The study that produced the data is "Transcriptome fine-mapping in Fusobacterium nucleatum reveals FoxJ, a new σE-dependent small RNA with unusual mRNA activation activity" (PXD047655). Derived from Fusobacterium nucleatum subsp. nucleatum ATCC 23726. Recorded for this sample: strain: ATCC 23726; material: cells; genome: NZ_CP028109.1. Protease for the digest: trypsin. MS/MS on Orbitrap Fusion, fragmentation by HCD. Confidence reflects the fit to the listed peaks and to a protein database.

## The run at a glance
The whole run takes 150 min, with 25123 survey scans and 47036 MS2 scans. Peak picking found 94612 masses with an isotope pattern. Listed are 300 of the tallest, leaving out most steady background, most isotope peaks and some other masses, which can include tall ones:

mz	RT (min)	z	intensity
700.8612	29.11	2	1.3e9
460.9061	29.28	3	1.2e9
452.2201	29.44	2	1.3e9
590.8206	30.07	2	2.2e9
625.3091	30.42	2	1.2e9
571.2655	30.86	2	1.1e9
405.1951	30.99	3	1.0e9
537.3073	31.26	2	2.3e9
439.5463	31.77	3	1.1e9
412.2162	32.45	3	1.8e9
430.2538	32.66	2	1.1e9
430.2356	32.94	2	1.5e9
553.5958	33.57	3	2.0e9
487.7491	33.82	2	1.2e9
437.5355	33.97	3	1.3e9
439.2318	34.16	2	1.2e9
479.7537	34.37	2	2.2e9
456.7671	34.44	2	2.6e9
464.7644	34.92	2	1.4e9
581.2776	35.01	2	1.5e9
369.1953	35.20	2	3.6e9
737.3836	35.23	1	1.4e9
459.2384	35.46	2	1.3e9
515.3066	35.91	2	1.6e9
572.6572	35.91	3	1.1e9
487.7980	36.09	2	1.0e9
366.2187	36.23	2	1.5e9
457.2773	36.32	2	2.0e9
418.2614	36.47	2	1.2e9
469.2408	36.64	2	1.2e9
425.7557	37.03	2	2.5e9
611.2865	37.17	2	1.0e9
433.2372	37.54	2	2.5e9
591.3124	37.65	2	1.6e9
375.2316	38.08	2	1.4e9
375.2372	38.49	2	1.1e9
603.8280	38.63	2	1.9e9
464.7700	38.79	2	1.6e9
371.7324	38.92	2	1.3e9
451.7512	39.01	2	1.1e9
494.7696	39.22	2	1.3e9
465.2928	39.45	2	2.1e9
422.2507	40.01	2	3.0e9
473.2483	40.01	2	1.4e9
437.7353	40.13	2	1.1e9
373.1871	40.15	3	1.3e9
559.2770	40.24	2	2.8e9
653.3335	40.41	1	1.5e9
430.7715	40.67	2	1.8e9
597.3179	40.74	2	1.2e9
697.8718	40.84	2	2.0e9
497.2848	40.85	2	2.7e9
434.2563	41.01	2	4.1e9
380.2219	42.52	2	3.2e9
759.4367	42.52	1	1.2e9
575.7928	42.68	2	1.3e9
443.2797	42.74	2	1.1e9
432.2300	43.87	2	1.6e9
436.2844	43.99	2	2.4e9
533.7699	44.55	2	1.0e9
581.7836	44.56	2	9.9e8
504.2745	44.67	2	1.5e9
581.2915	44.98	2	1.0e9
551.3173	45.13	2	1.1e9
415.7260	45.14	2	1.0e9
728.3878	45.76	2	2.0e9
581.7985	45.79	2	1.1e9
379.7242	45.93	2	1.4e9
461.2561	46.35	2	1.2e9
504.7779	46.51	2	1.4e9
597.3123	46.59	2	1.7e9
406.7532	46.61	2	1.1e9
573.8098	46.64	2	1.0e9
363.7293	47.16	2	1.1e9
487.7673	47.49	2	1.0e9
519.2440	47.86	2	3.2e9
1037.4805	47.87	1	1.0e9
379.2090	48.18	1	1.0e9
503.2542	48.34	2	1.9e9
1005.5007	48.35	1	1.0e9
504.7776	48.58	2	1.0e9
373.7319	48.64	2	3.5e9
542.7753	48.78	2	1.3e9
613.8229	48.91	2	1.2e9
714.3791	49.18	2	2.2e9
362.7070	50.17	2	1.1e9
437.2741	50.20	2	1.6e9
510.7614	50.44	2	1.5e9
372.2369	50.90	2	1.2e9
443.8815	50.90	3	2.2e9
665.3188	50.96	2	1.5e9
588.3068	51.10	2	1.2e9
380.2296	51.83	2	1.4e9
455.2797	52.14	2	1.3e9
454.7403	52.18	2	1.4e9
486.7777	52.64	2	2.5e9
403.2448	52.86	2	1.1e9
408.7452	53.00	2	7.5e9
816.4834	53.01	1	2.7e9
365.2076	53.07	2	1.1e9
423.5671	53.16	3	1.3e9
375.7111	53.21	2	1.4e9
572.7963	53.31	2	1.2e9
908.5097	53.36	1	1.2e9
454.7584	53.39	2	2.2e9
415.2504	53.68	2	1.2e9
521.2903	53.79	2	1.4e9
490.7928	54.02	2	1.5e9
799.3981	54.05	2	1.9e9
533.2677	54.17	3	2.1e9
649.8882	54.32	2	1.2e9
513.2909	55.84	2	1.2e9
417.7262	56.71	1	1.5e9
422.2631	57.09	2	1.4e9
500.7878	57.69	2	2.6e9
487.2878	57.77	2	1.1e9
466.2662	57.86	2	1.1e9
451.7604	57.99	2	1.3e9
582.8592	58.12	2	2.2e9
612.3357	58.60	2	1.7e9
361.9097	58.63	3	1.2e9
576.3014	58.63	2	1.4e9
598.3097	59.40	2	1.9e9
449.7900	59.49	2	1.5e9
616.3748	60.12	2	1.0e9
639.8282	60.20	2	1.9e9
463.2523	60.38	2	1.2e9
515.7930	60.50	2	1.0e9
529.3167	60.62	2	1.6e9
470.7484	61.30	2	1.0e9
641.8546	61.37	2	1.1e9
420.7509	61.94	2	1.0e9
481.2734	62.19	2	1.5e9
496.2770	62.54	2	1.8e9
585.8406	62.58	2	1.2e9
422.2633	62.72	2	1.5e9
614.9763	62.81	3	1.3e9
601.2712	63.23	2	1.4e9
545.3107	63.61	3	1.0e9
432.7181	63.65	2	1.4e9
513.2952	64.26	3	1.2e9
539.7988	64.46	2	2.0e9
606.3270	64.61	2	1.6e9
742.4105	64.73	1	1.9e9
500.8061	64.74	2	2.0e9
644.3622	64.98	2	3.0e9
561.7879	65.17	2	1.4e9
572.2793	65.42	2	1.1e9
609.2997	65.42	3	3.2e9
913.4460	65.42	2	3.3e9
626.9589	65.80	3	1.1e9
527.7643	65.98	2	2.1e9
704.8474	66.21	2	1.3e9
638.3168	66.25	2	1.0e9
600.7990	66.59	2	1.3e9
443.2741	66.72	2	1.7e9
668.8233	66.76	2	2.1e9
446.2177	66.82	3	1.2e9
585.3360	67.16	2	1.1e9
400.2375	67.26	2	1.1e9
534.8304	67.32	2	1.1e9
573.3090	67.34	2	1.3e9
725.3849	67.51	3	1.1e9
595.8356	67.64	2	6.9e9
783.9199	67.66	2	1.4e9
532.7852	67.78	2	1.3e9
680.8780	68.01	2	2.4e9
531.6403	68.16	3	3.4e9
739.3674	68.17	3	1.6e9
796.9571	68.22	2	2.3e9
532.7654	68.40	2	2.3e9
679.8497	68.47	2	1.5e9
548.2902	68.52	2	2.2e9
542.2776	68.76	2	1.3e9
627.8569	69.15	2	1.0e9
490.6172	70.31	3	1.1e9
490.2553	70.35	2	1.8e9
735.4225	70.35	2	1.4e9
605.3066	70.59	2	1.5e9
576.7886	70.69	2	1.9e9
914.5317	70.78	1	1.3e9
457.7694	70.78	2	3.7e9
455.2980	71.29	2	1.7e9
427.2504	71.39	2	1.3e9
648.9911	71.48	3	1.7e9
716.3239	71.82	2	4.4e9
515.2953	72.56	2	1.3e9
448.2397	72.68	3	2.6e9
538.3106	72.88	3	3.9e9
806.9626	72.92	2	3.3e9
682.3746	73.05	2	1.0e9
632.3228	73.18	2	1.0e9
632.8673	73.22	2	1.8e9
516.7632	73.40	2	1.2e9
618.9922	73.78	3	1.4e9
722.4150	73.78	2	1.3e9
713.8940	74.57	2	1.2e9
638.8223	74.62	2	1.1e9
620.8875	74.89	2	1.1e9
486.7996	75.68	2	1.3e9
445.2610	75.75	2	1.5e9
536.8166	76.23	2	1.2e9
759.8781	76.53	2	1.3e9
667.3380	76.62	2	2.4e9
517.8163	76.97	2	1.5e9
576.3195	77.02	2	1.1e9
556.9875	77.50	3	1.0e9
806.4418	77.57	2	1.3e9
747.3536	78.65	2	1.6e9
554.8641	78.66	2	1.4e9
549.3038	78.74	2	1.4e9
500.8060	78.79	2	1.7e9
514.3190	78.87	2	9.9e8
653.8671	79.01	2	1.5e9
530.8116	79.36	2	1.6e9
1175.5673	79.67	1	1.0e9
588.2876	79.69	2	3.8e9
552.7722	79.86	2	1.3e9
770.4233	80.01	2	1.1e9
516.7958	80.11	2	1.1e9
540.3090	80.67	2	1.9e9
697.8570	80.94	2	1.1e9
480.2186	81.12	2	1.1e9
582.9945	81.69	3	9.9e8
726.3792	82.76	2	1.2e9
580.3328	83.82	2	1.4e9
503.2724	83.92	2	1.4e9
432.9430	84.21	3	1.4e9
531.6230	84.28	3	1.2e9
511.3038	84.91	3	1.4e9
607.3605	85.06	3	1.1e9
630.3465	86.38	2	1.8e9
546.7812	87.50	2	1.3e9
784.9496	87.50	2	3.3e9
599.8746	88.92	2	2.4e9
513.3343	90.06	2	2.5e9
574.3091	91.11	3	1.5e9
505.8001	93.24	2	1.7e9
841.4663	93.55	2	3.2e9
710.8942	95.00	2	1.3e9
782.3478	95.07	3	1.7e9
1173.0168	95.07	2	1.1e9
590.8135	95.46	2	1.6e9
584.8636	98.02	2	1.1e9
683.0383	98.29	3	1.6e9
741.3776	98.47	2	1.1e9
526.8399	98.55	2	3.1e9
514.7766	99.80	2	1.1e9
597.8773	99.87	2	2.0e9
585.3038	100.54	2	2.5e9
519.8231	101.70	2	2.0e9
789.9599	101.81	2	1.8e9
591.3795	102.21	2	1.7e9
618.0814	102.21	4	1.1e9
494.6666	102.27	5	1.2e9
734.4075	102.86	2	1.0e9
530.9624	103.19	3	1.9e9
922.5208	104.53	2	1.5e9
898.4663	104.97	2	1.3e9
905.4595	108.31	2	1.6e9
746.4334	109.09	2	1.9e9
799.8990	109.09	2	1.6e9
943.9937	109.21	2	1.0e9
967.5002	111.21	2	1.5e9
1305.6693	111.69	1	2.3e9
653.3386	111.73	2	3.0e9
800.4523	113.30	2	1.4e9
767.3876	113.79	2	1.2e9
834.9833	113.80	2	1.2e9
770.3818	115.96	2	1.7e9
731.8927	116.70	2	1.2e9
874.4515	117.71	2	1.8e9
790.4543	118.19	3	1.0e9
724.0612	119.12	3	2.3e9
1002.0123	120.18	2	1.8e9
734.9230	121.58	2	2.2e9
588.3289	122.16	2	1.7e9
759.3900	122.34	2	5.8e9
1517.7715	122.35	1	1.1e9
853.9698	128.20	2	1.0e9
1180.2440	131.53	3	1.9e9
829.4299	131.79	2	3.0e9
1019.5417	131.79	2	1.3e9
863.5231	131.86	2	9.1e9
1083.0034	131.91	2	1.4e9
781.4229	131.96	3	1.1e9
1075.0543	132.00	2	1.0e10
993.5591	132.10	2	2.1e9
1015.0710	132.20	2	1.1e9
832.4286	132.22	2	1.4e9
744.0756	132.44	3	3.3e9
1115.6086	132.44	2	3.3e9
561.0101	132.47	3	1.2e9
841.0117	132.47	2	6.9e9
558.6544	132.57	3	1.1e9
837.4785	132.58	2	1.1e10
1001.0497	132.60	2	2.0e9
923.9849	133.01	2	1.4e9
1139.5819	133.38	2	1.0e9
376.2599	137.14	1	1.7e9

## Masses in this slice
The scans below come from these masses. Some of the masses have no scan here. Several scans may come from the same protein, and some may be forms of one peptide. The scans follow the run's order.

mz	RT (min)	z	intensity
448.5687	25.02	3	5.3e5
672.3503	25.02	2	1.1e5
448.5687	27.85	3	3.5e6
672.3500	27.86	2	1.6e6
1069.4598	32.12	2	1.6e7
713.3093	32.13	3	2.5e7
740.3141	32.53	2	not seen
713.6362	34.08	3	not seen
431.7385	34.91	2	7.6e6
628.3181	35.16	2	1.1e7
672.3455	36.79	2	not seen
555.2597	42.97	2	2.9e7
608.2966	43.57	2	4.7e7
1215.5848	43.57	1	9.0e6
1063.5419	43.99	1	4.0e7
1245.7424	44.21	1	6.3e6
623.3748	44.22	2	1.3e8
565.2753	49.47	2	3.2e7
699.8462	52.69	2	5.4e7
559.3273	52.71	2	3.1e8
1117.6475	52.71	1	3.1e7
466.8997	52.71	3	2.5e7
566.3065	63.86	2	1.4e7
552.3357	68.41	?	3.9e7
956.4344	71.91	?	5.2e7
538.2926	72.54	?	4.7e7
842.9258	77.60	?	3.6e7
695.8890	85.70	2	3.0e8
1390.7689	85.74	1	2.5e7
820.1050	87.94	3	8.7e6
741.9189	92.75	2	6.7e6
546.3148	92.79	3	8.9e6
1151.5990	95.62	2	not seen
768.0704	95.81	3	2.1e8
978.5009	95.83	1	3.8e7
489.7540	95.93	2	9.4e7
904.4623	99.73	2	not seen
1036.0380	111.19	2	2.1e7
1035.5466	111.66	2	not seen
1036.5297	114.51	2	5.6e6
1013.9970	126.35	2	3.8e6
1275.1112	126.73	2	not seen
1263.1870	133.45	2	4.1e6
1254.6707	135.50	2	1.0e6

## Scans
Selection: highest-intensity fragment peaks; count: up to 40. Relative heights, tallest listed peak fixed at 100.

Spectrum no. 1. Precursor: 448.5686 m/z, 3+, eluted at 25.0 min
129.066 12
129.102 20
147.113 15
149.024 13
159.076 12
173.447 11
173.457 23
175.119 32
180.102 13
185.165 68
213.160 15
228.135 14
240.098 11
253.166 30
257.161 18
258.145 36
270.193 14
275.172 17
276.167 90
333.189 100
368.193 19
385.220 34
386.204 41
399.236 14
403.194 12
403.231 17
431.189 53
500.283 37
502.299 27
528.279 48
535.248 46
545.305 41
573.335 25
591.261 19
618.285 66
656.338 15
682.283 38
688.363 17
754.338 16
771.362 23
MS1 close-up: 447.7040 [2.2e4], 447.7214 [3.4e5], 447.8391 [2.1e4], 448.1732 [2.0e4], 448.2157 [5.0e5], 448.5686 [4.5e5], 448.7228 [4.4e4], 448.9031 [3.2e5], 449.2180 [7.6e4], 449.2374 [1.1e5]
Fragment matches:
  147.113 y1 +K
  275.172 y2 +Q
  403.231 y3 +Q
  502.299 y4 +V
  573.335 y5 +A
  688.363 y6 +N(deam)
  270.193 b2 +IR
  399.236 b3 +E
  528.279 b4 +E
  656.338 b5 +Q
  771.362 b6 +N(deam)
  129.102 y1-H2O
  257.161 y2-H2O
  258.145 y2-NH3
  385.220 y3-H2O
  386.204 y3-NH3
  253.166 b2-NH3
  754.338 b6-NH3
  500.283 a4
What it could be:
#1 IREEQN(deam)AVQQK | 99%
From: Uncharacterized protein (HMPREF0397_0595, D5RBL0)

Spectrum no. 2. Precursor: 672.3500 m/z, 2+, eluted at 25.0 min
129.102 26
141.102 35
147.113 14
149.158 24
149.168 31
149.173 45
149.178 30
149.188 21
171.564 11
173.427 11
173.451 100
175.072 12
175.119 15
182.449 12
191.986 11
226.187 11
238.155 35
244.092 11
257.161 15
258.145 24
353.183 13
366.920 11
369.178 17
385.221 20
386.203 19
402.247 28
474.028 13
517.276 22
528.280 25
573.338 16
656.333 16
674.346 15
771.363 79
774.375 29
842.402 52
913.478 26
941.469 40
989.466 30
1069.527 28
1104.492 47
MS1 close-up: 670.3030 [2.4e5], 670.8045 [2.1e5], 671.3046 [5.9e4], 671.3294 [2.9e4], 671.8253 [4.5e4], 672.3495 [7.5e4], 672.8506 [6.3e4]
Same neutral mass as scan 1, at another charge and at about the same time. The peaks in common include scan 1's b4, b5, b6, y1 and y5.
Fragment matches:
  147.113 y1 +K
  573.338 y5
  528.280 b4
  656.333 b5 +Q
  771.363 b6 +N(deam)
  842.402 b7 +A
  941.469 b8 +V
  1069.527 b9 +Q
  129.102 y1-H2O
  257.161 y2-H2O
  258.145 y2-NH3
  385.221 y3-H2O
  386.203 y3-NH3
  913.478 a8
What it could be:
#1 IREEQN(deam)AVQQK | 99%
From: Uncharacterized protein (HMPREF0397_0595, D5RBL0)

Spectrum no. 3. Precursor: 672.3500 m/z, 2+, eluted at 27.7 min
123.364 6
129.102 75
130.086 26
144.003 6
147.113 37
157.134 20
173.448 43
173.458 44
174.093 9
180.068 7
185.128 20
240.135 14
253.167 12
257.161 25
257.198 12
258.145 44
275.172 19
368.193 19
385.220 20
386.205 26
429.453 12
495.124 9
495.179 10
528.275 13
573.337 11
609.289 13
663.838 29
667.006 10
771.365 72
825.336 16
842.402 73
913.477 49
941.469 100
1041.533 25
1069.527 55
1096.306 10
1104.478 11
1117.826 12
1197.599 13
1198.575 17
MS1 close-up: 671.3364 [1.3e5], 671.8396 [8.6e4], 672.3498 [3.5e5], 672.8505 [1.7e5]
Same precursor as scan 2, but 3 min later. The peaks in common include that scan's b4, b6, b7, b8, b9, y1 and y5.
Fragment matches:
  147.113 y1 +K
  275.172 y2 +Q
  573.337 y5 +AVQ
  528.275 b4
  771.365 b6 +QN(deam)
  842.402 b7 +A
  941.469 b8 +V
  1069.527 b9 +Q
  1197.599 b10 +Q
  129.102 y1-H2O
  130.086 y1-NH3
  257.161 y2-H2O
  258.145 y2-NH3
  385.220 y3-H2O
  386.205 y3-NH3
  253.167 b2-NH3
  913.477 a8
  1041.533 a9
  663.838 precursor-NH3++
What it could be:
#1 IREEQN(deam)AVQQK | 98%
From: Uncharacterized protein (HMPREF0397_0595, D5RBL0)

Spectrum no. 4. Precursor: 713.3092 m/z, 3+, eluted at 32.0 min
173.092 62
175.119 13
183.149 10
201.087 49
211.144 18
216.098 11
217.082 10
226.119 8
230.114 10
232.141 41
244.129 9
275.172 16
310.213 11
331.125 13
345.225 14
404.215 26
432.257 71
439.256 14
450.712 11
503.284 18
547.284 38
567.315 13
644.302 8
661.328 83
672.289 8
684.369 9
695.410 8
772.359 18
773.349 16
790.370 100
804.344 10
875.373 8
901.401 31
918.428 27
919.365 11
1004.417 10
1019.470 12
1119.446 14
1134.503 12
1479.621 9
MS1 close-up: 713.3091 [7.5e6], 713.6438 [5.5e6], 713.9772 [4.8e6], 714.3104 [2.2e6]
Fragment matches:
  175.119 y1 +R
  232.141 y2 +G
  345.225 y3 +I
  432.257 y4 +S
  547.284 y5 +D
  661.328 y6 +N
  790.370 y7 +E
  918.428 y8 +Q
  1019.470 y9 +T
  1134.503 y10 +D
  1479.621 y13 +SEE
  201.087 b2 +AE
  875.373 b8
  1004.417 b9 +E
  1119.446 b10 +D
  644.302 y6-NH3
  772.359 y7-H2O
  773.349 y7-NH3
  901.401 y8-NH3
  450.712 y8-H2O++
  173.092 a2
  216.098 int TN
  217.082 int SE
  230.114 int TQ
  244.129 int DK
  331.125 int TND
What it could be:
#1 AETNDKSEEDTQENDSIGR | 99%
From: Phosphoenolpyruvate-dependent sugar phosphotransferase system, EIIA 2 (fruA, D5RB98)

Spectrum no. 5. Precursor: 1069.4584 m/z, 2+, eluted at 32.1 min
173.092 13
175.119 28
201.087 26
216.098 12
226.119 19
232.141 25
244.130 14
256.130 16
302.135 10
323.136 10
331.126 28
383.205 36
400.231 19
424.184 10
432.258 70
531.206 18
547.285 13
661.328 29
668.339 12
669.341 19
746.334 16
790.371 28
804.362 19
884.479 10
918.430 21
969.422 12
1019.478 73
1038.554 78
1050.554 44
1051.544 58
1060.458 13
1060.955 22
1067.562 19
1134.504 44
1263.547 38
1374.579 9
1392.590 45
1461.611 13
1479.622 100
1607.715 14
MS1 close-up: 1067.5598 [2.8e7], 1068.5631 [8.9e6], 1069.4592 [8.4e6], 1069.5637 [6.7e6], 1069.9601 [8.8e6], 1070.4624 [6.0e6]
The same neutral mass as scan 4, in a different charge state and at about the same time. Shared peaks include scan 4's y4, y5, y6, y7, y8, y9, y10 and y13.
Fragment matches:
  175.119 y1 +R
  232.141 y2 +G
  432.258 y4 +SI
  547.285 y5 +D
  661.328 y6 +N
  790.371 y7 +E
  918.430 y8 +Q
  1019.478 y9 +T
  1134.504 y10 +D
  1263.547 y11 +E
  1392.590 y12 +E
  1479.622 y13 +S
  1607.715 y14 +K
  804.362 y14++
  969.422 y17++ +TND
  201.087 b2 +AE
  302.135 b3 +T
  531.206 b5 +ND
  746.334 b7 +KS
  1374.579 y12-H2O
  1461.611 y13-H2O
  173.092 a2
  1060.458 precursor-H2O++
  1060.955 precursor-NH3++
  216.098 int TN
  244.130 int DK
  331.126 int TND
What it could be:
#1 AETNDKSEEDTQENDSIGR | 99%
From: Phosphoenolpyruvate-dependent sugar phosphotransferase system, EIIA 2 (fruA, D5RB98)

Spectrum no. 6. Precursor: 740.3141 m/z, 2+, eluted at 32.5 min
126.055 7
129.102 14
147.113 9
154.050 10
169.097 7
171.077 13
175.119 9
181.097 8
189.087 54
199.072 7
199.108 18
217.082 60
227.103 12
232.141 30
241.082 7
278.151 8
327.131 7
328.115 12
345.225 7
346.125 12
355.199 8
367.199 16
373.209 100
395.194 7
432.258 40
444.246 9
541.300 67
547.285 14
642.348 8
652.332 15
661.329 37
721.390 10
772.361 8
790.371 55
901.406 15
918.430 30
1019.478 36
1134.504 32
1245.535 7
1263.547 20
Compared with scan 5, this peptide measures about 658.29 Da lighter. Recurring here: that scan's y4, y5, y6, y7, y8, y9, y10 and y11.
Fragment matches:
  175.119 y1 +R
  232.141 y2 +G
  345.225 y3 +I
  432.258 y4 +S
  547.285 y5 +D
  661.329 y6 +N
  790.371 y7 +E
  918.430 y8 +Q
  1019.478 y9 +T
  1134.504 y10 +D
  1263.547 y11 +E
  217.082 b2 +SE
  346.125 b3 +E
  772.361 y7-H2O
  901.406 y8-NH3
  1245.535 y11-H2O
  199.072 b2-H2O
  328.115 b3-H2O
  189.087 a2
What it could be:
#1 SEEDTQENDSIGR | 99%
From: Phosphoenolpyruvate-dependent sugar phosphotransferase system, EIIA 2 (fruA, D5RB98)

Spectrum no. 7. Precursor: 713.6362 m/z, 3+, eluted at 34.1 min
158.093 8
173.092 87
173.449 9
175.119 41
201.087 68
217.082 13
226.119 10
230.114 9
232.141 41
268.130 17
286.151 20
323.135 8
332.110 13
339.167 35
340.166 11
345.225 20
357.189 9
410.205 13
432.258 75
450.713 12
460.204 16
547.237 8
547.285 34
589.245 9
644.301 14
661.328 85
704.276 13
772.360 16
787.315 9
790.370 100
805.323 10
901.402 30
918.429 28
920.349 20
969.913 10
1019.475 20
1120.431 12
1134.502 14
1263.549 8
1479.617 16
Against scan 4, the neutral mass is about 0.98 Da heavier. Shared peaks include that scan's y4, y5, y6, y7, y8, y9, y10 and y13. Shifted by that mass: that scan's b10 to 1120.431.
Fragment matches:
  175.119 y1 +R
  232.141 y2 +G
  345.225 y3 +I
  432.258 y4 +S
  547.285 y5 +D
  661.328 y6 +N
  790.370 y7 +E
  918.429 y8 +Q
  1019.475 y9 +T
  1134.502 y10 +D
  1263.549 y11 +E
  1479.617 y13 +SE
  969.913 y17++
  201.087 b2 +AE
  1120.431 b10
  158.093 y1-NH3
  644.301 y6-NH3
  772.360 y7-H2O
  901.402 y8-NH3
  450.713 y8-H2O++
  173.092 a2
  217.082 int TN(deam)
  230.114 int TQ
  332.110 int TN(deam)D
  460.204 int TN(deam)DK
What it could be:
#1 AETN(deam)DKSEEDTQENDSIGR | 90%
From: Phosphoenolpyruvate-dependent sugar phosphotransferase system, EIIA 2 (fruA, D5RB98)

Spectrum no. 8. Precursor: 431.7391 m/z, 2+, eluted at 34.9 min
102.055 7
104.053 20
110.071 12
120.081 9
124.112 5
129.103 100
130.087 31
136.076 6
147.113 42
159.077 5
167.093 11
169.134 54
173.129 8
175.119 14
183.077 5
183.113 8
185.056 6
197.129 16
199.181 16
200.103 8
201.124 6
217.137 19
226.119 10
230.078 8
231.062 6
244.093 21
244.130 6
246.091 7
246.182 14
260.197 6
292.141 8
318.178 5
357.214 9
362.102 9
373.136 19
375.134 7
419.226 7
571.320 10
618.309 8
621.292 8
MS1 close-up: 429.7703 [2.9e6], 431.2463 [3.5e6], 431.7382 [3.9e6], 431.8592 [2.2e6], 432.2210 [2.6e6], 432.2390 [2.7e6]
Fragment matches:
  147.113 y1 +K
  260.197 y2 +I
  621.292 y5 +DDM
  357.214 b3 +LKD
  129.103 y1-H2O
  130.087 y1-NH3
  362.102 int DDM
  104.053 imm(M)
What it could be:
#1 LKDDMIK | 98%
From: Hemerythrin HHE cation binding domain protein (HMPREF0397_1924, D5RFD9)

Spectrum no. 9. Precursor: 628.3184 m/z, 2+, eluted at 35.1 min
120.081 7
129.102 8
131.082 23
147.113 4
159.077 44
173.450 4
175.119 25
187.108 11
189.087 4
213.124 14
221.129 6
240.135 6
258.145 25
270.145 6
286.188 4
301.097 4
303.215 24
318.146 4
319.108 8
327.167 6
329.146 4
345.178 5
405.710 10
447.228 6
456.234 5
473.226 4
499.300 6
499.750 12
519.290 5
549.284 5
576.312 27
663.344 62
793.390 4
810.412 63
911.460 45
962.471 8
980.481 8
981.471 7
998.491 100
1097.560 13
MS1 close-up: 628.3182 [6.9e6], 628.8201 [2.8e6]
Fragment matches:
  175.119 y1 +R
  303.215 y2 +K
  519.290 y4 +SE
  576.312 y5 +G
  663.344 y6 +S
  810.412 y7 +F
  405.710 y7++
  911.460 y8 +T
  456.234 y8++
  998.491 y9 +S
  499.750 y9++
  1097.560 y10 +V
  549.284 y10++
  159.077 b2 +SA
  258.145 b3 +V
  345.178 b4 +S
  286.188 y2-NH3
  793.390 y7-NH3
  447.228 y8-H2O++
  980.481 y9-H2O
  981.471 y9-NH3
  240.135 b3-H2O
  327.167 b4-H2O
  131.082 a2
  187.108 int VS
  189.087 int ST
  120.081 imm(F)
What it could be:
#1 SAVSTFSGSEKR | 99%
From: Uncharacterized protein (HMPREF0397_0595, D5RBL0)

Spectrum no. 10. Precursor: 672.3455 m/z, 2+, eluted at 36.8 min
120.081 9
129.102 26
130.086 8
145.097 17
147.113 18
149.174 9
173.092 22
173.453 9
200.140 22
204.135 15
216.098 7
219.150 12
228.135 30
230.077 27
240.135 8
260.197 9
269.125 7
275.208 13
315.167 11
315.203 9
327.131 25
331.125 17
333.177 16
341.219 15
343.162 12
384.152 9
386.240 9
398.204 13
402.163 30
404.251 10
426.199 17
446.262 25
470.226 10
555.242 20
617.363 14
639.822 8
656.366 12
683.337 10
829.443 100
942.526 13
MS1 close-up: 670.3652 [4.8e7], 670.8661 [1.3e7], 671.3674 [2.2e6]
Fragment matches:
  147.113 y1 +K
  275.208 y2 +K
  404.251 y3 +E
  617.363 y5 +NV
  829.443 y7 +PD
  942.526 y8 +L
  173.092 b2 +AT
  402.163 b4 +ND
  129.102 y1-H2O
  130.086 y1-NH3
  386.240 y3-H2O
  269.125 b3-H2O
  384.152 b4-H2O
  145.097 a2
  216.098 int TN
  230.077 int ND
  327.131 int PDN
  331.125 int TND
  343.162 int NDL
  426.199 int PDNV
  555.242 int PDNVE
  683.337 int PDNVEK
What it could be:
#1 ATNDLPDNVEKK | 99%
From: Uncharacterized protein (HMPREF0397_0595, D5RBL0)

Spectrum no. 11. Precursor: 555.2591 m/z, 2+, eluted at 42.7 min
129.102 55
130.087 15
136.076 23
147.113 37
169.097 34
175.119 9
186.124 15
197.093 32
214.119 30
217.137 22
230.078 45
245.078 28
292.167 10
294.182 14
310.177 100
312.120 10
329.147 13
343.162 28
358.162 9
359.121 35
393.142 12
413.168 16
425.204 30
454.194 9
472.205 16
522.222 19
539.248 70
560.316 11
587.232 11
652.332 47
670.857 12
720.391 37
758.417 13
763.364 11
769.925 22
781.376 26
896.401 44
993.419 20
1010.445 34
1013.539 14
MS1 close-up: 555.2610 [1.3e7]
Fragment matches:
  147.113 y1 +K
  310.177 y2 +Y
  425.204 y3 +D
  539.248 y4 +N
  652.332 y5 +I
  781.376 y6 +E
  896.401 y7 +D
  1010.445 y8 +N
  214.119 b2 +VN
  329.147 b3 +D
  129.102 y1-H2O
  130.087 y1-NH3
  292.167 y2-H2O
  522.222 y4-NH3
  763.364 y6-H2O
  993.419 y8-NH3
  197.093 b2-NH3
  312.120 b3-NH3
  186.124 a2
  230.078 int ND
  245.078 int DE
  343.162 int IND
  358.162 int DEI
  359.121 int NDE
  393.142 int NDY
  472.205 int NDEI
  136.076 imm(Y)
What it could be:
#1 VNDEINDYK | 99%
From: Uncharacterized protein (HMPREF0397_0595, D5RBL0)

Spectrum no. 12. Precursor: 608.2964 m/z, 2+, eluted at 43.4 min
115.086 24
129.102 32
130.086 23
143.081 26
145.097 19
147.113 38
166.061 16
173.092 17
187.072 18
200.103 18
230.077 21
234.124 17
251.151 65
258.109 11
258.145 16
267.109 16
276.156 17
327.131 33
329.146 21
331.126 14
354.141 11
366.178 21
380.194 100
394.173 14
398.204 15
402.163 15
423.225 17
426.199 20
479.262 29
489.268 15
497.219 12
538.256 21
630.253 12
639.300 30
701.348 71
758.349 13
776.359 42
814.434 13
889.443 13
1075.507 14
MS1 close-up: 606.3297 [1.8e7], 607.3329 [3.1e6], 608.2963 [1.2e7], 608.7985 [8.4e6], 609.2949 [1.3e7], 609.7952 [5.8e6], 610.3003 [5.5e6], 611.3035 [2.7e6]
Against scan 10, this peptide measures about 128.10 Da lighter. Recurring here: that scan's b2, b4 and y1. Shifted by that mass: scan 10's y3 to 276.156 (y2 here), y5 to 489.268 (y4 here), y7 to 701.348 (y6 here), y8 to 814.434 (y7 here).
Fragment matches:
  147.113 y1 +K
  276.156 y2 +E
  489.268 y4 +NV
  701.348 y6 +PD
  814.434 y7 +L
  173.092 b2 +AT
  402.163 b4 +ND
  129.102 y1-H2O
  130.086 y1-NH3
  258.145 y2-H2O
  145.097 a2
  327.131 int PDN
  329.146 int DNV
  331.126 int TND
  426.199 int PDNV
What it could be:
#1 ATNDLPDNVEK | 99%
From: Uncharacterized protein (HMPREF0397_0595, D5RBL0)

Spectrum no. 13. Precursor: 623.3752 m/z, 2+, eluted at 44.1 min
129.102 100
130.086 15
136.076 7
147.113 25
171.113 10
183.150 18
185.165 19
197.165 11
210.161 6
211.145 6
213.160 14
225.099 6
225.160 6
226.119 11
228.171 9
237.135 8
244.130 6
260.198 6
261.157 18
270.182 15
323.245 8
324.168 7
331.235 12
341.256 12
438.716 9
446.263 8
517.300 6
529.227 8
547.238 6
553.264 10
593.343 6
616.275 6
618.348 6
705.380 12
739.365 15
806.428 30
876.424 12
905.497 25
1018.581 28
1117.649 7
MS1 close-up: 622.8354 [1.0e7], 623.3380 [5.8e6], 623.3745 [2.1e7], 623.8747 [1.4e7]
Fragment matches:
  147.113 y1 +K
  260.198 y2 +I
  331.235 y3 +A
  446.263 y4 +D
  517.300 y5 +A
  618.348 y6 +T
  705.380 y7 +S
  806.428 y8 +T
  905.497 y9 +V
  1018.581 y10 +I
  1117.649 y11 +V
  228.171 b2 +KV
  341.256 b3 +I
  129.102 y1-H2O
  130.086 y1-NH3
  210.161 b2-H2O
  211.145 b2-NH3
  323.245 b3-H2O
  185.165 int VI-CO
  213.160 int VI
What it could be:
#1 KVIVTSTADAIK | 99%
From: Phosphoenolpyruvate-dependent sugar phosphotransferase system, EIIA 2 (fruA, D5RB98)
Another precursor seems to contribute: IGVVHSVYENK [z=2] - b2 171.113, y2 261.157, b3 270.182, y4 553.264, b6 593.343, y6 739.365, y7 876.424

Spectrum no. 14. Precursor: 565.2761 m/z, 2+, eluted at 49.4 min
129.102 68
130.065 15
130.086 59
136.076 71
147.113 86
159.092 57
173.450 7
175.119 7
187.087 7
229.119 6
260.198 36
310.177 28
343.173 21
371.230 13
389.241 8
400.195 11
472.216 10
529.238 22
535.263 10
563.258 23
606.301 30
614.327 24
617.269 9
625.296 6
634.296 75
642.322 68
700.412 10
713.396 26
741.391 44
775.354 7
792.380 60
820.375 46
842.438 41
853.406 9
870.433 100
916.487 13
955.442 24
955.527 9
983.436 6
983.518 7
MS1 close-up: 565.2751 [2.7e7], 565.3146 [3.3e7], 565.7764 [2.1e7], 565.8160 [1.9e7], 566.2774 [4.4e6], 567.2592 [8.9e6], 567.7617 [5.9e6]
Fragment matches:
  147.113 y1 +K
  310.177 y2 +Y
  400.195 b3 +REN
  563.258 b4 +Y
  634.296 b5 +A
  820.375 b6 +W
  983.436 b7 +Y
  129.102 y1-H2O
  130.086 y1-NH3
  617.269 b5-NH3
  535.263 a4
  606.301 a5
  792.380 a6
  955.442 a7
  136.076 imm(Y)
  159.092 imm(W)
What it could be:
#1 RENYAWYK | 99%
From: Uncharacterized protein (HMPREF0397_0595, D5RBL0)
Another precursor seems to contribute: RADEGIVELK [z=2] - y2 260.198, b3 343.173, y3 389.241, b4 472.216, b5 529.238, b6 642.322, b7 741.391, b8 870.433, b9 983.518

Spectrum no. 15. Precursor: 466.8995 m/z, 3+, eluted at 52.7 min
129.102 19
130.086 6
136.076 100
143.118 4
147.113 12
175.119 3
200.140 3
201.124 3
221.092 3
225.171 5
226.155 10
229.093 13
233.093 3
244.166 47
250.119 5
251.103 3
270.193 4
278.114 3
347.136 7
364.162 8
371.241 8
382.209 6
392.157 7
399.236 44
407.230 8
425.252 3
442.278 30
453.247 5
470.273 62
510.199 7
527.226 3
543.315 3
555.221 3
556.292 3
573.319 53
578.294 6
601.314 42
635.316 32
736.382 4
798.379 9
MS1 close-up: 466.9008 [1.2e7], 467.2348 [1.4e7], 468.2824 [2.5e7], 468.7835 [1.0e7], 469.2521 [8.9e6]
Fragment matches:
  147.113 y1 +K
  244.166 y2 +P
  407.230 y3 +Y
  578.294 y5 +GN
  635.316 y6 +G
  798.379 y7 +Y
  270.193 b2 +RL
  399.236 b3 +E
  470.273 b4 +A
  601.314 b5 +M
  129.102 y1-H2O
  130.086 y1-NH3
  226.155 y2-H2O
  382.209 b3-NH3
  453.247 b4-NH3
  371.241 a3
  442.278 a4
  573.319 a5
  221.092 int YG
  229.093 int GGN
  250.119 int NY-CO
  278.114 int NY
  392.157 int YGGN
  136.076 imm(Y)
What it could be:
#1 RLEAMYGGNYPK | 99%
From: Uncharacterized protein (HMPREF0397_0595, D5RBL0)

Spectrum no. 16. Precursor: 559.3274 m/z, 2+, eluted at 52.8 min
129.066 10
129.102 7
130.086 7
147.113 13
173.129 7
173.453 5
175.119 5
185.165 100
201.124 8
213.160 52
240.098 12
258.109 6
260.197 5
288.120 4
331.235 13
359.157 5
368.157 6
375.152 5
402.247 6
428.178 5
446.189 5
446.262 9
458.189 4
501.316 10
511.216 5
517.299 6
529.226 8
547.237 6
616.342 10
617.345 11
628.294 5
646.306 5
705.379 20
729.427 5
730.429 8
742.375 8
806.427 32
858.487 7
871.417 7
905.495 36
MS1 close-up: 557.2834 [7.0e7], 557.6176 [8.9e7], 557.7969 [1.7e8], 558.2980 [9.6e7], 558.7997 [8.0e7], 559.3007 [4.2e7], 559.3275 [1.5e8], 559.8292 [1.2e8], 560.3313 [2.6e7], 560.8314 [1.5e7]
Against scan 13, the neutral mass is about 128.10 Da lighter. The peaks in common include that scan's y1, y2, y3, y4, y5, y7, y8 and y9. Shifted by that mass: scan 13's b3 to 213.160 (b2 here).
Fragment matches:
  147.113 y1 +K
  260.197 y2 +I
  331.235 y3 +A
  446.262 y4 +D
  517.299 y5 +A
  705.379 y7 +ST
  806.427 y8 +T
  905.495 y9 +V
  213.160 b2 +VI
  129.102 y1-H2O
  130.086 y1-NH3
  185.165 a2
  173.129 int VT-CO
  201.124 int VT
  288.120 int TAD
  359.157 int TADA
  375.152 int STAD
What it could be:
#1 VIVTSTADAIK | 99%
From: Phosphoenolpyruvate-dependent sugar phosphotransferase system, EIIA 2 (fruA, D5RB98)
Another precursor seems to contribute: EQQLDVINR [z=2] - y1 175.119, b2 258.109, y3 402.247, y4 501.316, y5 616.342, y6 729.427

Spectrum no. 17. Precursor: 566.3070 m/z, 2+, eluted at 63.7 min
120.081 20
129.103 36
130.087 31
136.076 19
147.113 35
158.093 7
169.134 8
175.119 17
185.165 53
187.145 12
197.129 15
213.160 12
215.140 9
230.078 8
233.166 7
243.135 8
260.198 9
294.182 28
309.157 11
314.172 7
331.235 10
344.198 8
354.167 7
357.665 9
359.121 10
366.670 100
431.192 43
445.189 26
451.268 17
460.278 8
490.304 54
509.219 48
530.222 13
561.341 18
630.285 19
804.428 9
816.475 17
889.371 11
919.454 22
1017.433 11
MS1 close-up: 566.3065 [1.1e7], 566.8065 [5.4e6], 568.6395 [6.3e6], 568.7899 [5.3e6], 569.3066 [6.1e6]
Fragment matches:
  147.113 y1 +K
  294.182 y2 +F
  490.304 y4 +PV
  561.341 y5 +A
  804.428 y7 +NE
  919.454 y8 +N(deam)
  213.160 b2 +VL
  129.103 y1-H2O
  130.087 y1-NH3
  185.165 a2
  344.198 int PVF
  359.121 int N(deam)NE
  120.081 imm(F)
What it could be:
#1 VLN(deam)NEAPVFK | 95%
From: Phosphoenolpyruvate-dependent sugar phosphotransferase system, EIIA 2 (fruA, D5RB98)

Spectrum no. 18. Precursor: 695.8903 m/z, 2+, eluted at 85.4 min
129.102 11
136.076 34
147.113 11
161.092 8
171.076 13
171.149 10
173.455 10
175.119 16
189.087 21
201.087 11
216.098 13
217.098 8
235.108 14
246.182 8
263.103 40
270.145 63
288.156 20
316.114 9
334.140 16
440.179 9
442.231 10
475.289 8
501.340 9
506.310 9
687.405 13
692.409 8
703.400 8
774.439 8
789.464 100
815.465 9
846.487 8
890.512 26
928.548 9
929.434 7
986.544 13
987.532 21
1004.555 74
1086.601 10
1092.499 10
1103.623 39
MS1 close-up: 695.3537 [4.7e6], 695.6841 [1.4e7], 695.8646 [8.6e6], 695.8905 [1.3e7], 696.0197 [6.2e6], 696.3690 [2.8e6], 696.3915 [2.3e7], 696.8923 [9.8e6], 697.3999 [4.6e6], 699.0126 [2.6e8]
Fragment matches:
  175.119 y1 +R
  506.310 y4 +LFA
  692.409 y6 +SV
  789.464 y7 +P
  890.512 y8 +T
  1004.555 y9 +N
  1103.623 y10 +V
  189.087 b2 +TS
  288.156 b3 +V
  986.544 y9-H2O
  987.532 y9-NH3
  1086.601 y10-NH3
  171.076 b2-H2O
  270.145 b3-H2O
  161.092 a2
  216.098 int NT
What it could be:
#1 TSVVNTPSVLFAR | 99%
From: Phosphoenolpyruvate-dependent sugar phosphotransferase system, EIIA 2 (fruA, D5RB98)
Another precursor seems to contribute: FDAELQADAALVK [z=2] - y1 147.113, y2 246.182, b2 263.103, b3 334.140, y5 501.340, y7 687.405, y8 815.465, y9 928.548

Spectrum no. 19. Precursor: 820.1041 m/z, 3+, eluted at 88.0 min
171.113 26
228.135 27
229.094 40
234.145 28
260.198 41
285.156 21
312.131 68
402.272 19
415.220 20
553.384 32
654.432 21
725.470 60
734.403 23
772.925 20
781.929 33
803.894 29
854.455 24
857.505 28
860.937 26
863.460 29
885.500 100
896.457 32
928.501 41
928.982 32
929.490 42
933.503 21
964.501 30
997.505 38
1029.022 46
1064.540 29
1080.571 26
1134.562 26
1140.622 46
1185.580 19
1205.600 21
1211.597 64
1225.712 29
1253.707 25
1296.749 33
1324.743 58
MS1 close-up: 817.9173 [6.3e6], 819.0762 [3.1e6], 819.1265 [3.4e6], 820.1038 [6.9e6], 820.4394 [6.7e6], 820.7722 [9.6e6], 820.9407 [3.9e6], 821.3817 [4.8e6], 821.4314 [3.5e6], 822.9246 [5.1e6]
Fragment matches:
  260.198 y2 +LK
  402.272 y4 +AA
  896.457 y8
  997.505 y9 +T
  1134.562 y10 +H
  1205.600 y11 +A
  553.384 b5
  654.432 b6 +T
  725.470 b7 +A
  885.500 b8 +C(cam)
  1140.622 b11 +PTG
  1253.707 b12 +I
  1324.743 b13 +A
  781.929 b15++ +HT
  863.460 b16++ +Y
  928.982 b17++ +M
  964.501 b18++ +A
  1029.022 b19++ +E
  1064.540 b20++ +A
  772.925 b15-H2O++
  854.455 b16-H2O++
  857.505 a8
  1225.712 a12
  1296.749 a13
  171.113 int AV
  929.490 b17++ isotope
What it could be:
#1 RILAVTAC(cam)PTGIAHTYMAEAALK | 99%
From: Phosphoenolpyruvate-dependent sugar phosphotransferase system, EIIA 2 (fruA, D5RB98)

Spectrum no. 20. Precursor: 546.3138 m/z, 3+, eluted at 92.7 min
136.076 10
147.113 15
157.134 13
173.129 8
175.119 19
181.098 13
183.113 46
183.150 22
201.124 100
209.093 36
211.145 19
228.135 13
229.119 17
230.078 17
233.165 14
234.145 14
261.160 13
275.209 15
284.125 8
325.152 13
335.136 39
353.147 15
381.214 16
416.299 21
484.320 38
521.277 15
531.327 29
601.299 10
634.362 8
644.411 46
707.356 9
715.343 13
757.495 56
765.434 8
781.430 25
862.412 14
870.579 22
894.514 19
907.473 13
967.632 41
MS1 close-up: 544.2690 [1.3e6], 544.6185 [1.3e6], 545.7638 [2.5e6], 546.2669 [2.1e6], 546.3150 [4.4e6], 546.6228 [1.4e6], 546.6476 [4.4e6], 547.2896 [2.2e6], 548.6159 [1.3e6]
Fragment matches: nothing assigned
What it could be: unknown

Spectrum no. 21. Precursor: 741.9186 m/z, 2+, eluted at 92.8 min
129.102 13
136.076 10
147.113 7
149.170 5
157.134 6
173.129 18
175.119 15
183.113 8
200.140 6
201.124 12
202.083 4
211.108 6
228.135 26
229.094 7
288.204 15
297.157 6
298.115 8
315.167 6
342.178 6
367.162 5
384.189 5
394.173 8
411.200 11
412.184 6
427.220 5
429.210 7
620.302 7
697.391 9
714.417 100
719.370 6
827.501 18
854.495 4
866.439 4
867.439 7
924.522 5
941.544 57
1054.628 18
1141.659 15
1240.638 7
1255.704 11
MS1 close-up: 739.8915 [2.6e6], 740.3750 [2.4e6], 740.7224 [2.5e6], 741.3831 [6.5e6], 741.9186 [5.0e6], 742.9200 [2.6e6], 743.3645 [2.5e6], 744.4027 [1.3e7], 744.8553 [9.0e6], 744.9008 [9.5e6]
Fragment matches:
  175.119 y1 +R
  288.204 y2 +L
  714.417 y6
  827.501 y7 +I
  941.544 y8 +N
  1054.628 y9 +I
  1141.659 y10 +S
  1255.704 y11 +N
  228.135 b2 +LN
  342.178 b3 +N
  429.210 b4 +S
  697.391 y6-NH3
  924.522 y8-NH3
  211.108 b2-NH3
  411.200 b4-H2O
  412.184 b4-NH3
  200.140 a2
  173.129 int SI-CO
  183.113 int SI-H2O
  201.124 int SI
  202.083 int NS
  229.094 int NN
  297.157 int NSI-H2O
  315.167 int NSI
  427.220 int PLSE
What it could be:
#1 LNNSINIPLSELR | 99%
From: Pyridine nucleotide-disulfide oxidoreductase (cdr, D5REX5)

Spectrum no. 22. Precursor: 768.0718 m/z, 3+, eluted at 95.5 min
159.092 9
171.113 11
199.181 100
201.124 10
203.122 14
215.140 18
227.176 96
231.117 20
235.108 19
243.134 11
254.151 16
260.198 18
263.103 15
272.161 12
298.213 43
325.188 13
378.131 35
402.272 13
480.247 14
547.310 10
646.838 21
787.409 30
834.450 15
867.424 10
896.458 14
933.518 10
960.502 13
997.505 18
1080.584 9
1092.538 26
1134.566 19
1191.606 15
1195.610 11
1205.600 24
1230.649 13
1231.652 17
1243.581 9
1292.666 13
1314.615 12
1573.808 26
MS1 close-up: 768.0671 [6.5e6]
Relative to scan 19, this peptide measures about 156.10 Da lighter. Shared peaks include scan 19's y2, y4, y8, y9, y10 and y11.
Fragment matches:
  260.198 y2 +LK
  402.272 y4 +AA
  896.458 y8
  997.505 y9 +T
  1134.566 y10 +H
  1205.600 y11 +A
  1573.808 y15
  787.409 y15++
  867.424 y16++ +C(cam)
  227.176 b2 +IL
  298.213 b3 +A
  199.181 a2
  171.113 int AV
  201.124 int VT
  254.151 int AVT-H2O
  272.161 int AVT
What it could be:
#1 ILAVTAC(cam)PTGIAHTYMAEAALK | 90%
From: Phosphoenolpyruvate-dependent sugar phosphotransferase system, EIIA 2 (fruA, D5RB98)

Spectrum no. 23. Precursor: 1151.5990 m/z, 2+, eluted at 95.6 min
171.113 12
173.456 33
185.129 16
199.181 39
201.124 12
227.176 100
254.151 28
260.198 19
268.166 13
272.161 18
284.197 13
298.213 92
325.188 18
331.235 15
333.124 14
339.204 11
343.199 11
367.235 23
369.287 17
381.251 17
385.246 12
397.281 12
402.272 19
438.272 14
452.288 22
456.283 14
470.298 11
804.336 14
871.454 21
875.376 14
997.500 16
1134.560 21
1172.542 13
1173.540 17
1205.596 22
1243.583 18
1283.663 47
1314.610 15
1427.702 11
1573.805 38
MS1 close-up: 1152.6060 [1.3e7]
Same neutral mass as scan 22, in a different charge state and at about the same time. Shared peaks include that scan's b2, b3, y2, y4, y9, y10, y11 and y15.
Fragment matches:
  260.198 y2 +LK
  331.235 y3 +A
  402.272 y4 +A
  997.500 y9
  1134.560 y10 +H
  1205.596 y11 +A
  1573.805 y15
  227.176 b2 +IL
  298.213 b3 +A
  397.281 b4 +V
  385.246 y4-NH3
  199.181 a2
  369.287 a4
  171.113 int AV
  185.129 int LA
  201.124 int VT
  254.151 int AVT-H2O
  272.161 int AVT
  284.197 int LAV
  333.124 int TAC(cam)
  343.199 int AVTA
What it could be:
#1 ILAVTAC(cam)PTGIAHTYMAEAALK | 90%
From: Phosphoenolpyruvate-dependent sugar phosphotransferase system, EIIA 2 (fruA, D5RB98)

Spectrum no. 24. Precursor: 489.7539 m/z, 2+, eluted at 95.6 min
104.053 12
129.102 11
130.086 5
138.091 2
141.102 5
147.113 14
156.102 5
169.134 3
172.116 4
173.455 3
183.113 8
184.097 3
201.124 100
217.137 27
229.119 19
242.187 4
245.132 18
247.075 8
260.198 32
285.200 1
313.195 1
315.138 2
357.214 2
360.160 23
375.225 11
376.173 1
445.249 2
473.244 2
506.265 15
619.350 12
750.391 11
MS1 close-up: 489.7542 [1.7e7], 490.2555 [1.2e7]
Fragment matches:
  147.113 y1 +K
  260.198 y2 +L
  375.225 y3 +D
  506.265 y4 +M
  619.350 y5 +I
  750.391 y6 +M
  229.119 b2 +DL
  360.160 b3 +M
  473.244 b4 +I
  129.102 y1-H2O
  130.086 y1-NH3
  242.187 y2-H2O
  357.214 y3-H2O
  201.124 a2
  445.249 a4
  217.137 int LM-CO
  245.132 int LM
  247.075 int MD
  376.173 int MIM
  104.053 imm(M)
What it could be:
#1 DLMIMDLK | 99%
From: Phosphoenolpyruvate-dependent sugar phosphotransferase system, EIIA 2 (fruA, D5RB98)

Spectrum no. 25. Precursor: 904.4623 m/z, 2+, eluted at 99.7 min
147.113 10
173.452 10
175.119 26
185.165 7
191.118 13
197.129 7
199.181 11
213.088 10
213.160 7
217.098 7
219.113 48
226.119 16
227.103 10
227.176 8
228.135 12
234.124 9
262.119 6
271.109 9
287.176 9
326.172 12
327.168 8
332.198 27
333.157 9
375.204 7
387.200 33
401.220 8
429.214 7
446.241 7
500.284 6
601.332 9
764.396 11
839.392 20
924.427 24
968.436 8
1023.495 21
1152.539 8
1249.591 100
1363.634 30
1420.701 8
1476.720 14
Fragment matches:
  175.119 y1 +R
  387.200 y3 +PD
  500.284 y4 +I
  601.332 y5 +T
  764.396 y6 +Y
  924.427 y7 +C(cam)
  1023.495 y8 +V
  1152.539 y9 +E
  1249.591 y10 +P
  1363.634 y11 +N
  1476.720 y12 +L
  219.113 b2 +FA
  332.198 b3 +I
  191.118 a2
  199.181 int IL-CO
  213.088 int PD
  227.103 int PE
  227.176 int IL
  228.135 int LN
  326.172 int PEV
What it could be:
#1 FAILNPEVC(cam)YTIPDR | 90%
From: Alcohol dehydrogenase, iron-dependent (bdhA, D5RDA9)

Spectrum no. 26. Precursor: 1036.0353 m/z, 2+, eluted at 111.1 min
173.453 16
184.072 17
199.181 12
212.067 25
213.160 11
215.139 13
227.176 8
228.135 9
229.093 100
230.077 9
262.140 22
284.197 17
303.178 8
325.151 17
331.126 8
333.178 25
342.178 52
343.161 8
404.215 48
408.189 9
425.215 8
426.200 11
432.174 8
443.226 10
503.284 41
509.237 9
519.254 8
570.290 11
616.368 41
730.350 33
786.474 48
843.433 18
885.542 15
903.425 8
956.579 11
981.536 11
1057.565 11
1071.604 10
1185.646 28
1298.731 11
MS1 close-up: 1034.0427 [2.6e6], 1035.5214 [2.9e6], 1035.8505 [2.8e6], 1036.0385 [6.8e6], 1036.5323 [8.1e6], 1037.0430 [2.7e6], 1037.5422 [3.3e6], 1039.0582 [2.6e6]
Fragment matches:
  262.140 y2 +DK
  333.178 y3 +A
  404.215 y4 +A
  503.284 y5 +V
  616.368 y6 +I
  786.474 y8 +GI
  885.542 y9 +V
  956.579 y10 +A
  1071.604 y11 +D
  1185.646 y12 +N
  1298.731 y13 +I
  229.093 b2 +NN
  342.178 b3 +L
  443.226 b4 +T
  212.067 b2-NH3
  325.151 b3-NH3
  425.215 b4-H2O
  426.200 b4-NH3
  199.181 int II-CO
  213.160 int IV
  215.139 int LT
  227.176 int II
  228.135 int NL
  230.077 int ND
  284.197 int GII
  331.126 int TND
  343.161 int NDI
  432.174 int TTND
What it could be:
#1 NNLTTNDINDAVGIIVAADK | 99%
From: Phosphoenolpyruvate-dependent sugar phosphotransferase system, EIIA 2 (fruA, D5RB98)

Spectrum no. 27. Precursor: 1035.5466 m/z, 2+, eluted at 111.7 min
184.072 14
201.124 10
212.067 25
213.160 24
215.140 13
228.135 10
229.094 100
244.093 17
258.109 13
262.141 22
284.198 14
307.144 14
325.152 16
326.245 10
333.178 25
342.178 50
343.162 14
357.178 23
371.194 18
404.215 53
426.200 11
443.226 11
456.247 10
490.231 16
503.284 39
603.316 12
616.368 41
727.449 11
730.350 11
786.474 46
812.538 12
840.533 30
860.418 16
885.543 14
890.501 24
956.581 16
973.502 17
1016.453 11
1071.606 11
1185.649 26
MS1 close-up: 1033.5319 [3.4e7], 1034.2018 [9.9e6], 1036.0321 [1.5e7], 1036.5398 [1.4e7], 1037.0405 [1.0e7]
Fragment matches:
  262.141 y2 +DK
  333.178 y3 +A
  404.215 y4 +A
  503.284 y5 +V
  616.368 y6 +I
  786.474 y8 +GI
  885.543 y9 +V
  956.581 y10 +A
  1071.606 y11 +D
  1185.649 y12 +N
  229.094 b2 +NN
  342.178 b3 +L
  443.226 b4 +T
  212.067 b2-NH3
  325.152 b3-NH3
  426.200 b4-NH3
  213.160 int IV
  215.140 int LT
  228.135 int NL
  258.109 int AAD
  284.198 int GII
  326.245 int IIV
  343.162 int NDI
  357.178 int VAAD
What it could be:
#1 NNLTPNDINDAVGIIVAADK with an M+3 precursor | 98%
From: a variant or close relative of Phosphoenolpyruvate-dependent sugar phosphotransferase system, EIIA 2 (fruA, D5RB98)

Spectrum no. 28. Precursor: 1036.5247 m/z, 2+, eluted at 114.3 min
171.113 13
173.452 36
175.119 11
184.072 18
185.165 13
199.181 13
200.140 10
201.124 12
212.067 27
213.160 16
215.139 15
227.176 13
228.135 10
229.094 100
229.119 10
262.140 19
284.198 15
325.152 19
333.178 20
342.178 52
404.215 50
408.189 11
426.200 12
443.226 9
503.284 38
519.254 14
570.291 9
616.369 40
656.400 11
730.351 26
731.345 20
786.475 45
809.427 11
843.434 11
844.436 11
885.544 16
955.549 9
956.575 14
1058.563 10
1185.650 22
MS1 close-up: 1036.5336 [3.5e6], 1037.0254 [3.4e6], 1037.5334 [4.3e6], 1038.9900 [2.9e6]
Relative to scan 26, this peptide measures about 0.98 Da heavier. The peaks in common include that scan's y3, y4, y5, y6, y8, y9, y10 and y12.
Fragment matches:
  262.140 y2 +DK
  333.178 y3 +A
  404.215 y4 +A
  503.284 y5 +V
  616.369 y6 +I
  786.475 y8 +GI
  885.544 y9 +V
  956.575 y10 +A
  1185.650 y12 +ND
  229.094 b2 +NN
  342.178 b3 +L
  443.226 b4 +T
  212.067 b2-NH3
  325.152 b3-NH3
  426.200 b4-NH3
  171.113 int AV
  185.165 int IV-CO
  199.181 int II-CO
  200.140 int NL-CO
  201.124 int DI-CO
  213.160 int IV
  215.139 int LT
  227.176 int II
  228.135 int NL
  229.119 int DI
  284.198 int GII
What it could be:
#1 NNLTTN(deam)DINDAVGIIVAADK | 85%
#2 NNLTTNDINDAVGIIVAADK with an M+1 precursor | 5%
The 1 Da shift has two readings: isotope or deamidation.
From: Phosphoenolpyruvate-dependent sugar phosphotransferase system, EIIA 2 (fruA, D5RB98)

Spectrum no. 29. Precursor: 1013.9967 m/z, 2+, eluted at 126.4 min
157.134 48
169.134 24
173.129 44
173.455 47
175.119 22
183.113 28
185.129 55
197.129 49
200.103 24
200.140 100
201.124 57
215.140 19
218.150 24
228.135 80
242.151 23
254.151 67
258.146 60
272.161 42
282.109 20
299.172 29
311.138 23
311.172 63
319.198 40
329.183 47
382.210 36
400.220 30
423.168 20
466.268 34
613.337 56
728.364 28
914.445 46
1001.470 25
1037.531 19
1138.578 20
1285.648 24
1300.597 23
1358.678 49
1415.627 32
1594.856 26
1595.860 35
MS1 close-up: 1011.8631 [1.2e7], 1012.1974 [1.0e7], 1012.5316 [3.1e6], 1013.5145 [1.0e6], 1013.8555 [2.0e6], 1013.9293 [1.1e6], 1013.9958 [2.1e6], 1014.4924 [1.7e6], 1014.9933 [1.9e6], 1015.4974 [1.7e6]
Fragment matches:
  218.150 y2 +AK
  319.198 y3 +T
  466.268 y4 +F
  613.337 y5 +F
  728.364 y6 +D
  914.445 y7 +W
  1300.597 y11
  1415.627 y12 +D
  185.129 b2 +AI
  272.161 b3 +S
  200.140 y2-H2O
  201.124 y2-NH3
  254.151 b3-H2O
  157.134 a2
  228.135 int GAV
  242.151 int LGA
  258.146 int SLG
  329.183 int SLGA
What it could be:
#1 AISLGAVDN(deam)GDVWDFFTAK | 90%
From: Alcohol dehydrogenase, iron-dependent (bdhA, D5RDA9)

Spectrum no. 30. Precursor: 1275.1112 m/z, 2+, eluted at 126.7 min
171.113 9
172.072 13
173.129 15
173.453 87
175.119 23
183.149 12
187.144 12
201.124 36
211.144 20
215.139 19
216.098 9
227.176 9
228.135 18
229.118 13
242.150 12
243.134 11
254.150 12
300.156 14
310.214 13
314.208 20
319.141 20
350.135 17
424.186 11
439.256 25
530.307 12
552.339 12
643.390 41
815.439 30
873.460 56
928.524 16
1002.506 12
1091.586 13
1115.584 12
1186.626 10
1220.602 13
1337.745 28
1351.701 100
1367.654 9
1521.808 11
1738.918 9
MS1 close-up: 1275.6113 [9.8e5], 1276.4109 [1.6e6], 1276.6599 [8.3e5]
Fragment matches:
  175.119 y1 +R
  530.307 y4 +IQN
  643.390 y5 +I
  815.439 y7 +GD
  928.524 y8 +I
  1091.586 y9 +Y
  1351.701 y11 +PY
  1521.808 y13 +GL
  350.135 b3 +GEY
  424.186 int PYY
What it could be:
#1 GEYVSFANC(cam)GLPYYIGDIIQNR | 90%
From: Pyridine nucleotide-disulfide oxidoreductase (cdr, D5REX5)

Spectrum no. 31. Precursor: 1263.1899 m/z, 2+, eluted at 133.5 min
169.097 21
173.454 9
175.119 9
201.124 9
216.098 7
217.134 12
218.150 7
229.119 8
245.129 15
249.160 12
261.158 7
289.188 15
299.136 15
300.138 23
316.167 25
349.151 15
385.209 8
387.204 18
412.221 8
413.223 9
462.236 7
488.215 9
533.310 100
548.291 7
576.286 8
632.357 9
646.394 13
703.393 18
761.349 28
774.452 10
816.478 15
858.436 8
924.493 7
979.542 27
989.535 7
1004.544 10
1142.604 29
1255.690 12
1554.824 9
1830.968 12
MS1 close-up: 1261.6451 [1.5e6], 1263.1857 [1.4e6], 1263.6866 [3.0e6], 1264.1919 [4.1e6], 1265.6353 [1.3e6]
Fragment matches:
  218.150 y2 +AK
  289.188 y3 +A
  533.310 y5 +PF
  646.394 y6 +I
  774.452 y8 +GA
  216.098 b2 +QS
  1004.544 b9
  201.124 y2-NH3
  299.136 b3-H2O
  412.221 b4-H2O
  761.349 b7-NH3
  316.167 int PFA
  349.151 int SNF
  387.204 int PFAA
  462.236 int ISNF
What it could be:
#1 QSTISNFILGLSFITEGAIPFAAK | 90%
From: Phosphoenolpyruvate-dependent sugar phosphotransferase system, EIIA 2 (fruA, D5RB98)

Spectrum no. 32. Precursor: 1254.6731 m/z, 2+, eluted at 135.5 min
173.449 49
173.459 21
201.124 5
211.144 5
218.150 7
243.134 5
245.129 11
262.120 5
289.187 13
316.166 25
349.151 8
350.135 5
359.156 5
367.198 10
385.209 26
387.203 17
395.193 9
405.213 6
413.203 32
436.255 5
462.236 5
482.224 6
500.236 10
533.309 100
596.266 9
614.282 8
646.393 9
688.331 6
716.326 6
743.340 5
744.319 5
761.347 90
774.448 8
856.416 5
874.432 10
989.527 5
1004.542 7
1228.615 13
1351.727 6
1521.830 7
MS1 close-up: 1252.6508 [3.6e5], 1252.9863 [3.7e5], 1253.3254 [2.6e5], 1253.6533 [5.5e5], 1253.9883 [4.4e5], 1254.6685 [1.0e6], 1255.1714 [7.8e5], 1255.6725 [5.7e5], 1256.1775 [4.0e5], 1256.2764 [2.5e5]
Against scan 31, this peptide measures about 17.03 Da lighter. Recurring here: that scan's y2, y3, y5, y6 and y8.
Fragment matches:
  218.150 y2 +AK
  289.187 y3 +A
  436.255 y4 +F
  533.309 y5 +P
  646.393 y6 +I
  774.448 y8 +GA
  1004.542 y10 +TE
  1351.727 y13 +SFI
  1521.830 y15 +GL
  413.203 b4
  500.236 b5 +S
  614.282 b6 +N
  761.347 b7 +F
  874.432 b8 +I
  201.124 y2-NH3
  395.193 b4-H2O
  482.224 b5-H2O
  596.266 b6-H2O
  743.340 b7-H2O
  744.319 b7-NH3
  856.416 b8-H2O
  385.209 a4
  211.144 int IP
  245.129 int PF
  262.120 int NF
  316.166 int PFA
  349.151 int SNF
  359.156 int TEGA
  387.203 int PFAA
  405.213 int GLSF
  462.236 int ISNF
What it could be:
#1 (pyro)-QSTISNFILGLSFITEGAIPFAAK | 99%
From: Phosphoenolpyruvate-dependent sugar phosphotransferase system, EIIA 2 (fruA, D5RB98)

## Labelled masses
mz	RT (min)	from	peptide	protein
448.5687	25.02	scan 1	IREEQN(deam)AVQQK	Uncharacterized protein (D5RBL0)
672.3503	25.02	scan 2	IREEQN(deam)AVQQK	Uncharacterized protein (D5RBL0)
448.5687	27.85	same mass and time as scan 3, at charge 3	IREEQN(deam)AVQQK	Uncharacterized protein (D5RBL0)
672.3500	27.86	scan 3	IREEQN(deam)AVQQK	Uncharacterized protein (D5RBL0)
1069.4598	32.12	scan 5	AETNDKSEEDTQENDSIGR	fruA
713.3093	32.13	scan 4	AETNDKSEEDTQENDSIGR	fruA
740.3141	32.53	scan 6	SEEDTQENDSIGR	fruA
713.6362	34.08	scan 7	AETN(deam)DKSEEDTQENDSIGR	fruA
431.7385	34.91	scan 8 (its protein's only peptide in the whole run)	LKDDMIK	Hemerythrin HHE cation binding domain protein (D5RFD9) (rests on one peptide)
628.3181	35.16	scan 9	SAVSTFSGSEKR	Uncharacterized protein (D5RBL0)
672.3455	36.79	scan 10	ATNDLPDNVEKK	Uncharacterized protein (D5RBL0)
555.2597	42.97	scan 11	VNDEINDYK	Uncharacterized protein (D5RBL0)
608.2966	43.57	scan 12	ATNDLPDNVEK	Uncharacterized protein (D5RBL0)
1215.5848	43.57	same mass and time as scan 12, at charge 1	ATNDLPDNVEK	Uncharacterized protein (D5RBL0)
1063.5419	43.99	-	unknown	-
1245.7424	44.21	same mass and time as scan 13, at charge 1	KVIVTSTADAIK	fruA
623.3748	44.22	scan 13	KVIVTSTADAIK	fruA
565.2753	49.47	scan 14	RENYAWYK	Uncharacterized protein (D5RBL0)
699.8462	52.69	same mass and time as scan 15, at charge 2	RLEAMYGGNYPK	Uncharacterized protein (D5RBL0)
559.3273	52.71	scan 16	VIVTSTADAIK	fruA
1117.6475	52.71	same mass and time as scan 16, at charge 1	VIVTSTADAIK	fruA
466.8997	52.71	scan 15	RLEAMYGGNYPK	Uncharacterized protein (D5RBL0)
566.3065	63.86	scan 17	VLN(deam)NEAPVFK	fruA
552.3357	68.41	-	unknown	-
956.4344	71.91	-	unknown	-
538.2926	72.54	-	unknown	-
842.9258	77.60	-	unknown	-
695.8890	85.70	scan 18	TSVVNTPSVLFAR	fruA
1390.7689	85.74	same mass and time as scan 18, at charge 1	TSVVNTPSVLFAR	fruA
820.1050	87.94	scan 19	RILAVTAC(cam)PTGIAHTYMAEAALK	fruA
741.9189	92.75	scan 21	LNNSINIPLSELR	cdr
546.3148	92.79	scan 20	unknown	-
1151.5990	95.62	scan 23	ILAVTAC(cam)PTGIAHTYMAEAALK	fruA
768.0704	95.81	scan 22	ILAVTAC(cam)PTGIAHTYMAEAALK	fruA
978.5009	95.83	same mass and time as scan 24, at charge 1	DLMIMDLK	fruA
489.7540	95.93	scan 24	DLMIMDLK	fruA
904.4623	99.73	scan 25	FAILNPEVC(cam)YTIPDR	bdhA
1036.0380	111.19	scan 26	NNLTTNDINDAVGIIVAADK	fruA
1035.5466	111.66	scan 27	NNLTPNDINDAVGIIVAADK with an M+3 precursor	a variant or close relative of fruA
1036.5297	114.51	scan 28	NNLTTN(deam)DINDAVGIIVAADK	fruA
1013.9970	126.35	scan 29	AISLGAVDN(deam)GDVWDFFTAK	bdhA
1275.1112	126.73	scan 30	GEYVSFANC(cam)GLPYYIGDIIQNR	cdr
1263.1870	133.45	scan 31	QSTISNFILGLSFITEGAIPFAAK	fruA
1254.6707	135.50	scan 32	(pyro)-QSTISNFILGLSFITEGAIPFAAK	fruA

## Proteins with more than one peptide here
- Scans 1, 2, 3, 9, 10, 11, 12, 14 and 15: 7 peptides of Uncharacterized protein (HMPREF0397_0595, D5RBL0). These scans cover residues 19-30, 33-51, 77-88, 93-101 and 107-117 of its 177 residues.
- Scans 4, 5, 6, 7, 13, 16, 17, 18, 19, 22, 23, 24, 26, 27, 28, 31 and 32: 12 peptides of Phosphoenolpyruvate-dependent sugar phosphotransferase system, EIIA 2 (fruA, D5RB98) or of its close relatives.
- Scans 21 and 30: 2 peptides of Pyridine nucleotide-disulfide oxidoreductase (cdr, D5REX5). These scans cover residues 35-56 and 484-496 of its 810 residues.
- Scans 25 and 29: 2 peptides of Alcohol dehydrogenase, iron-dependent (bdhA, D5RDA9). These scans cover residues 111-129 and 177-191 of its 385 residues.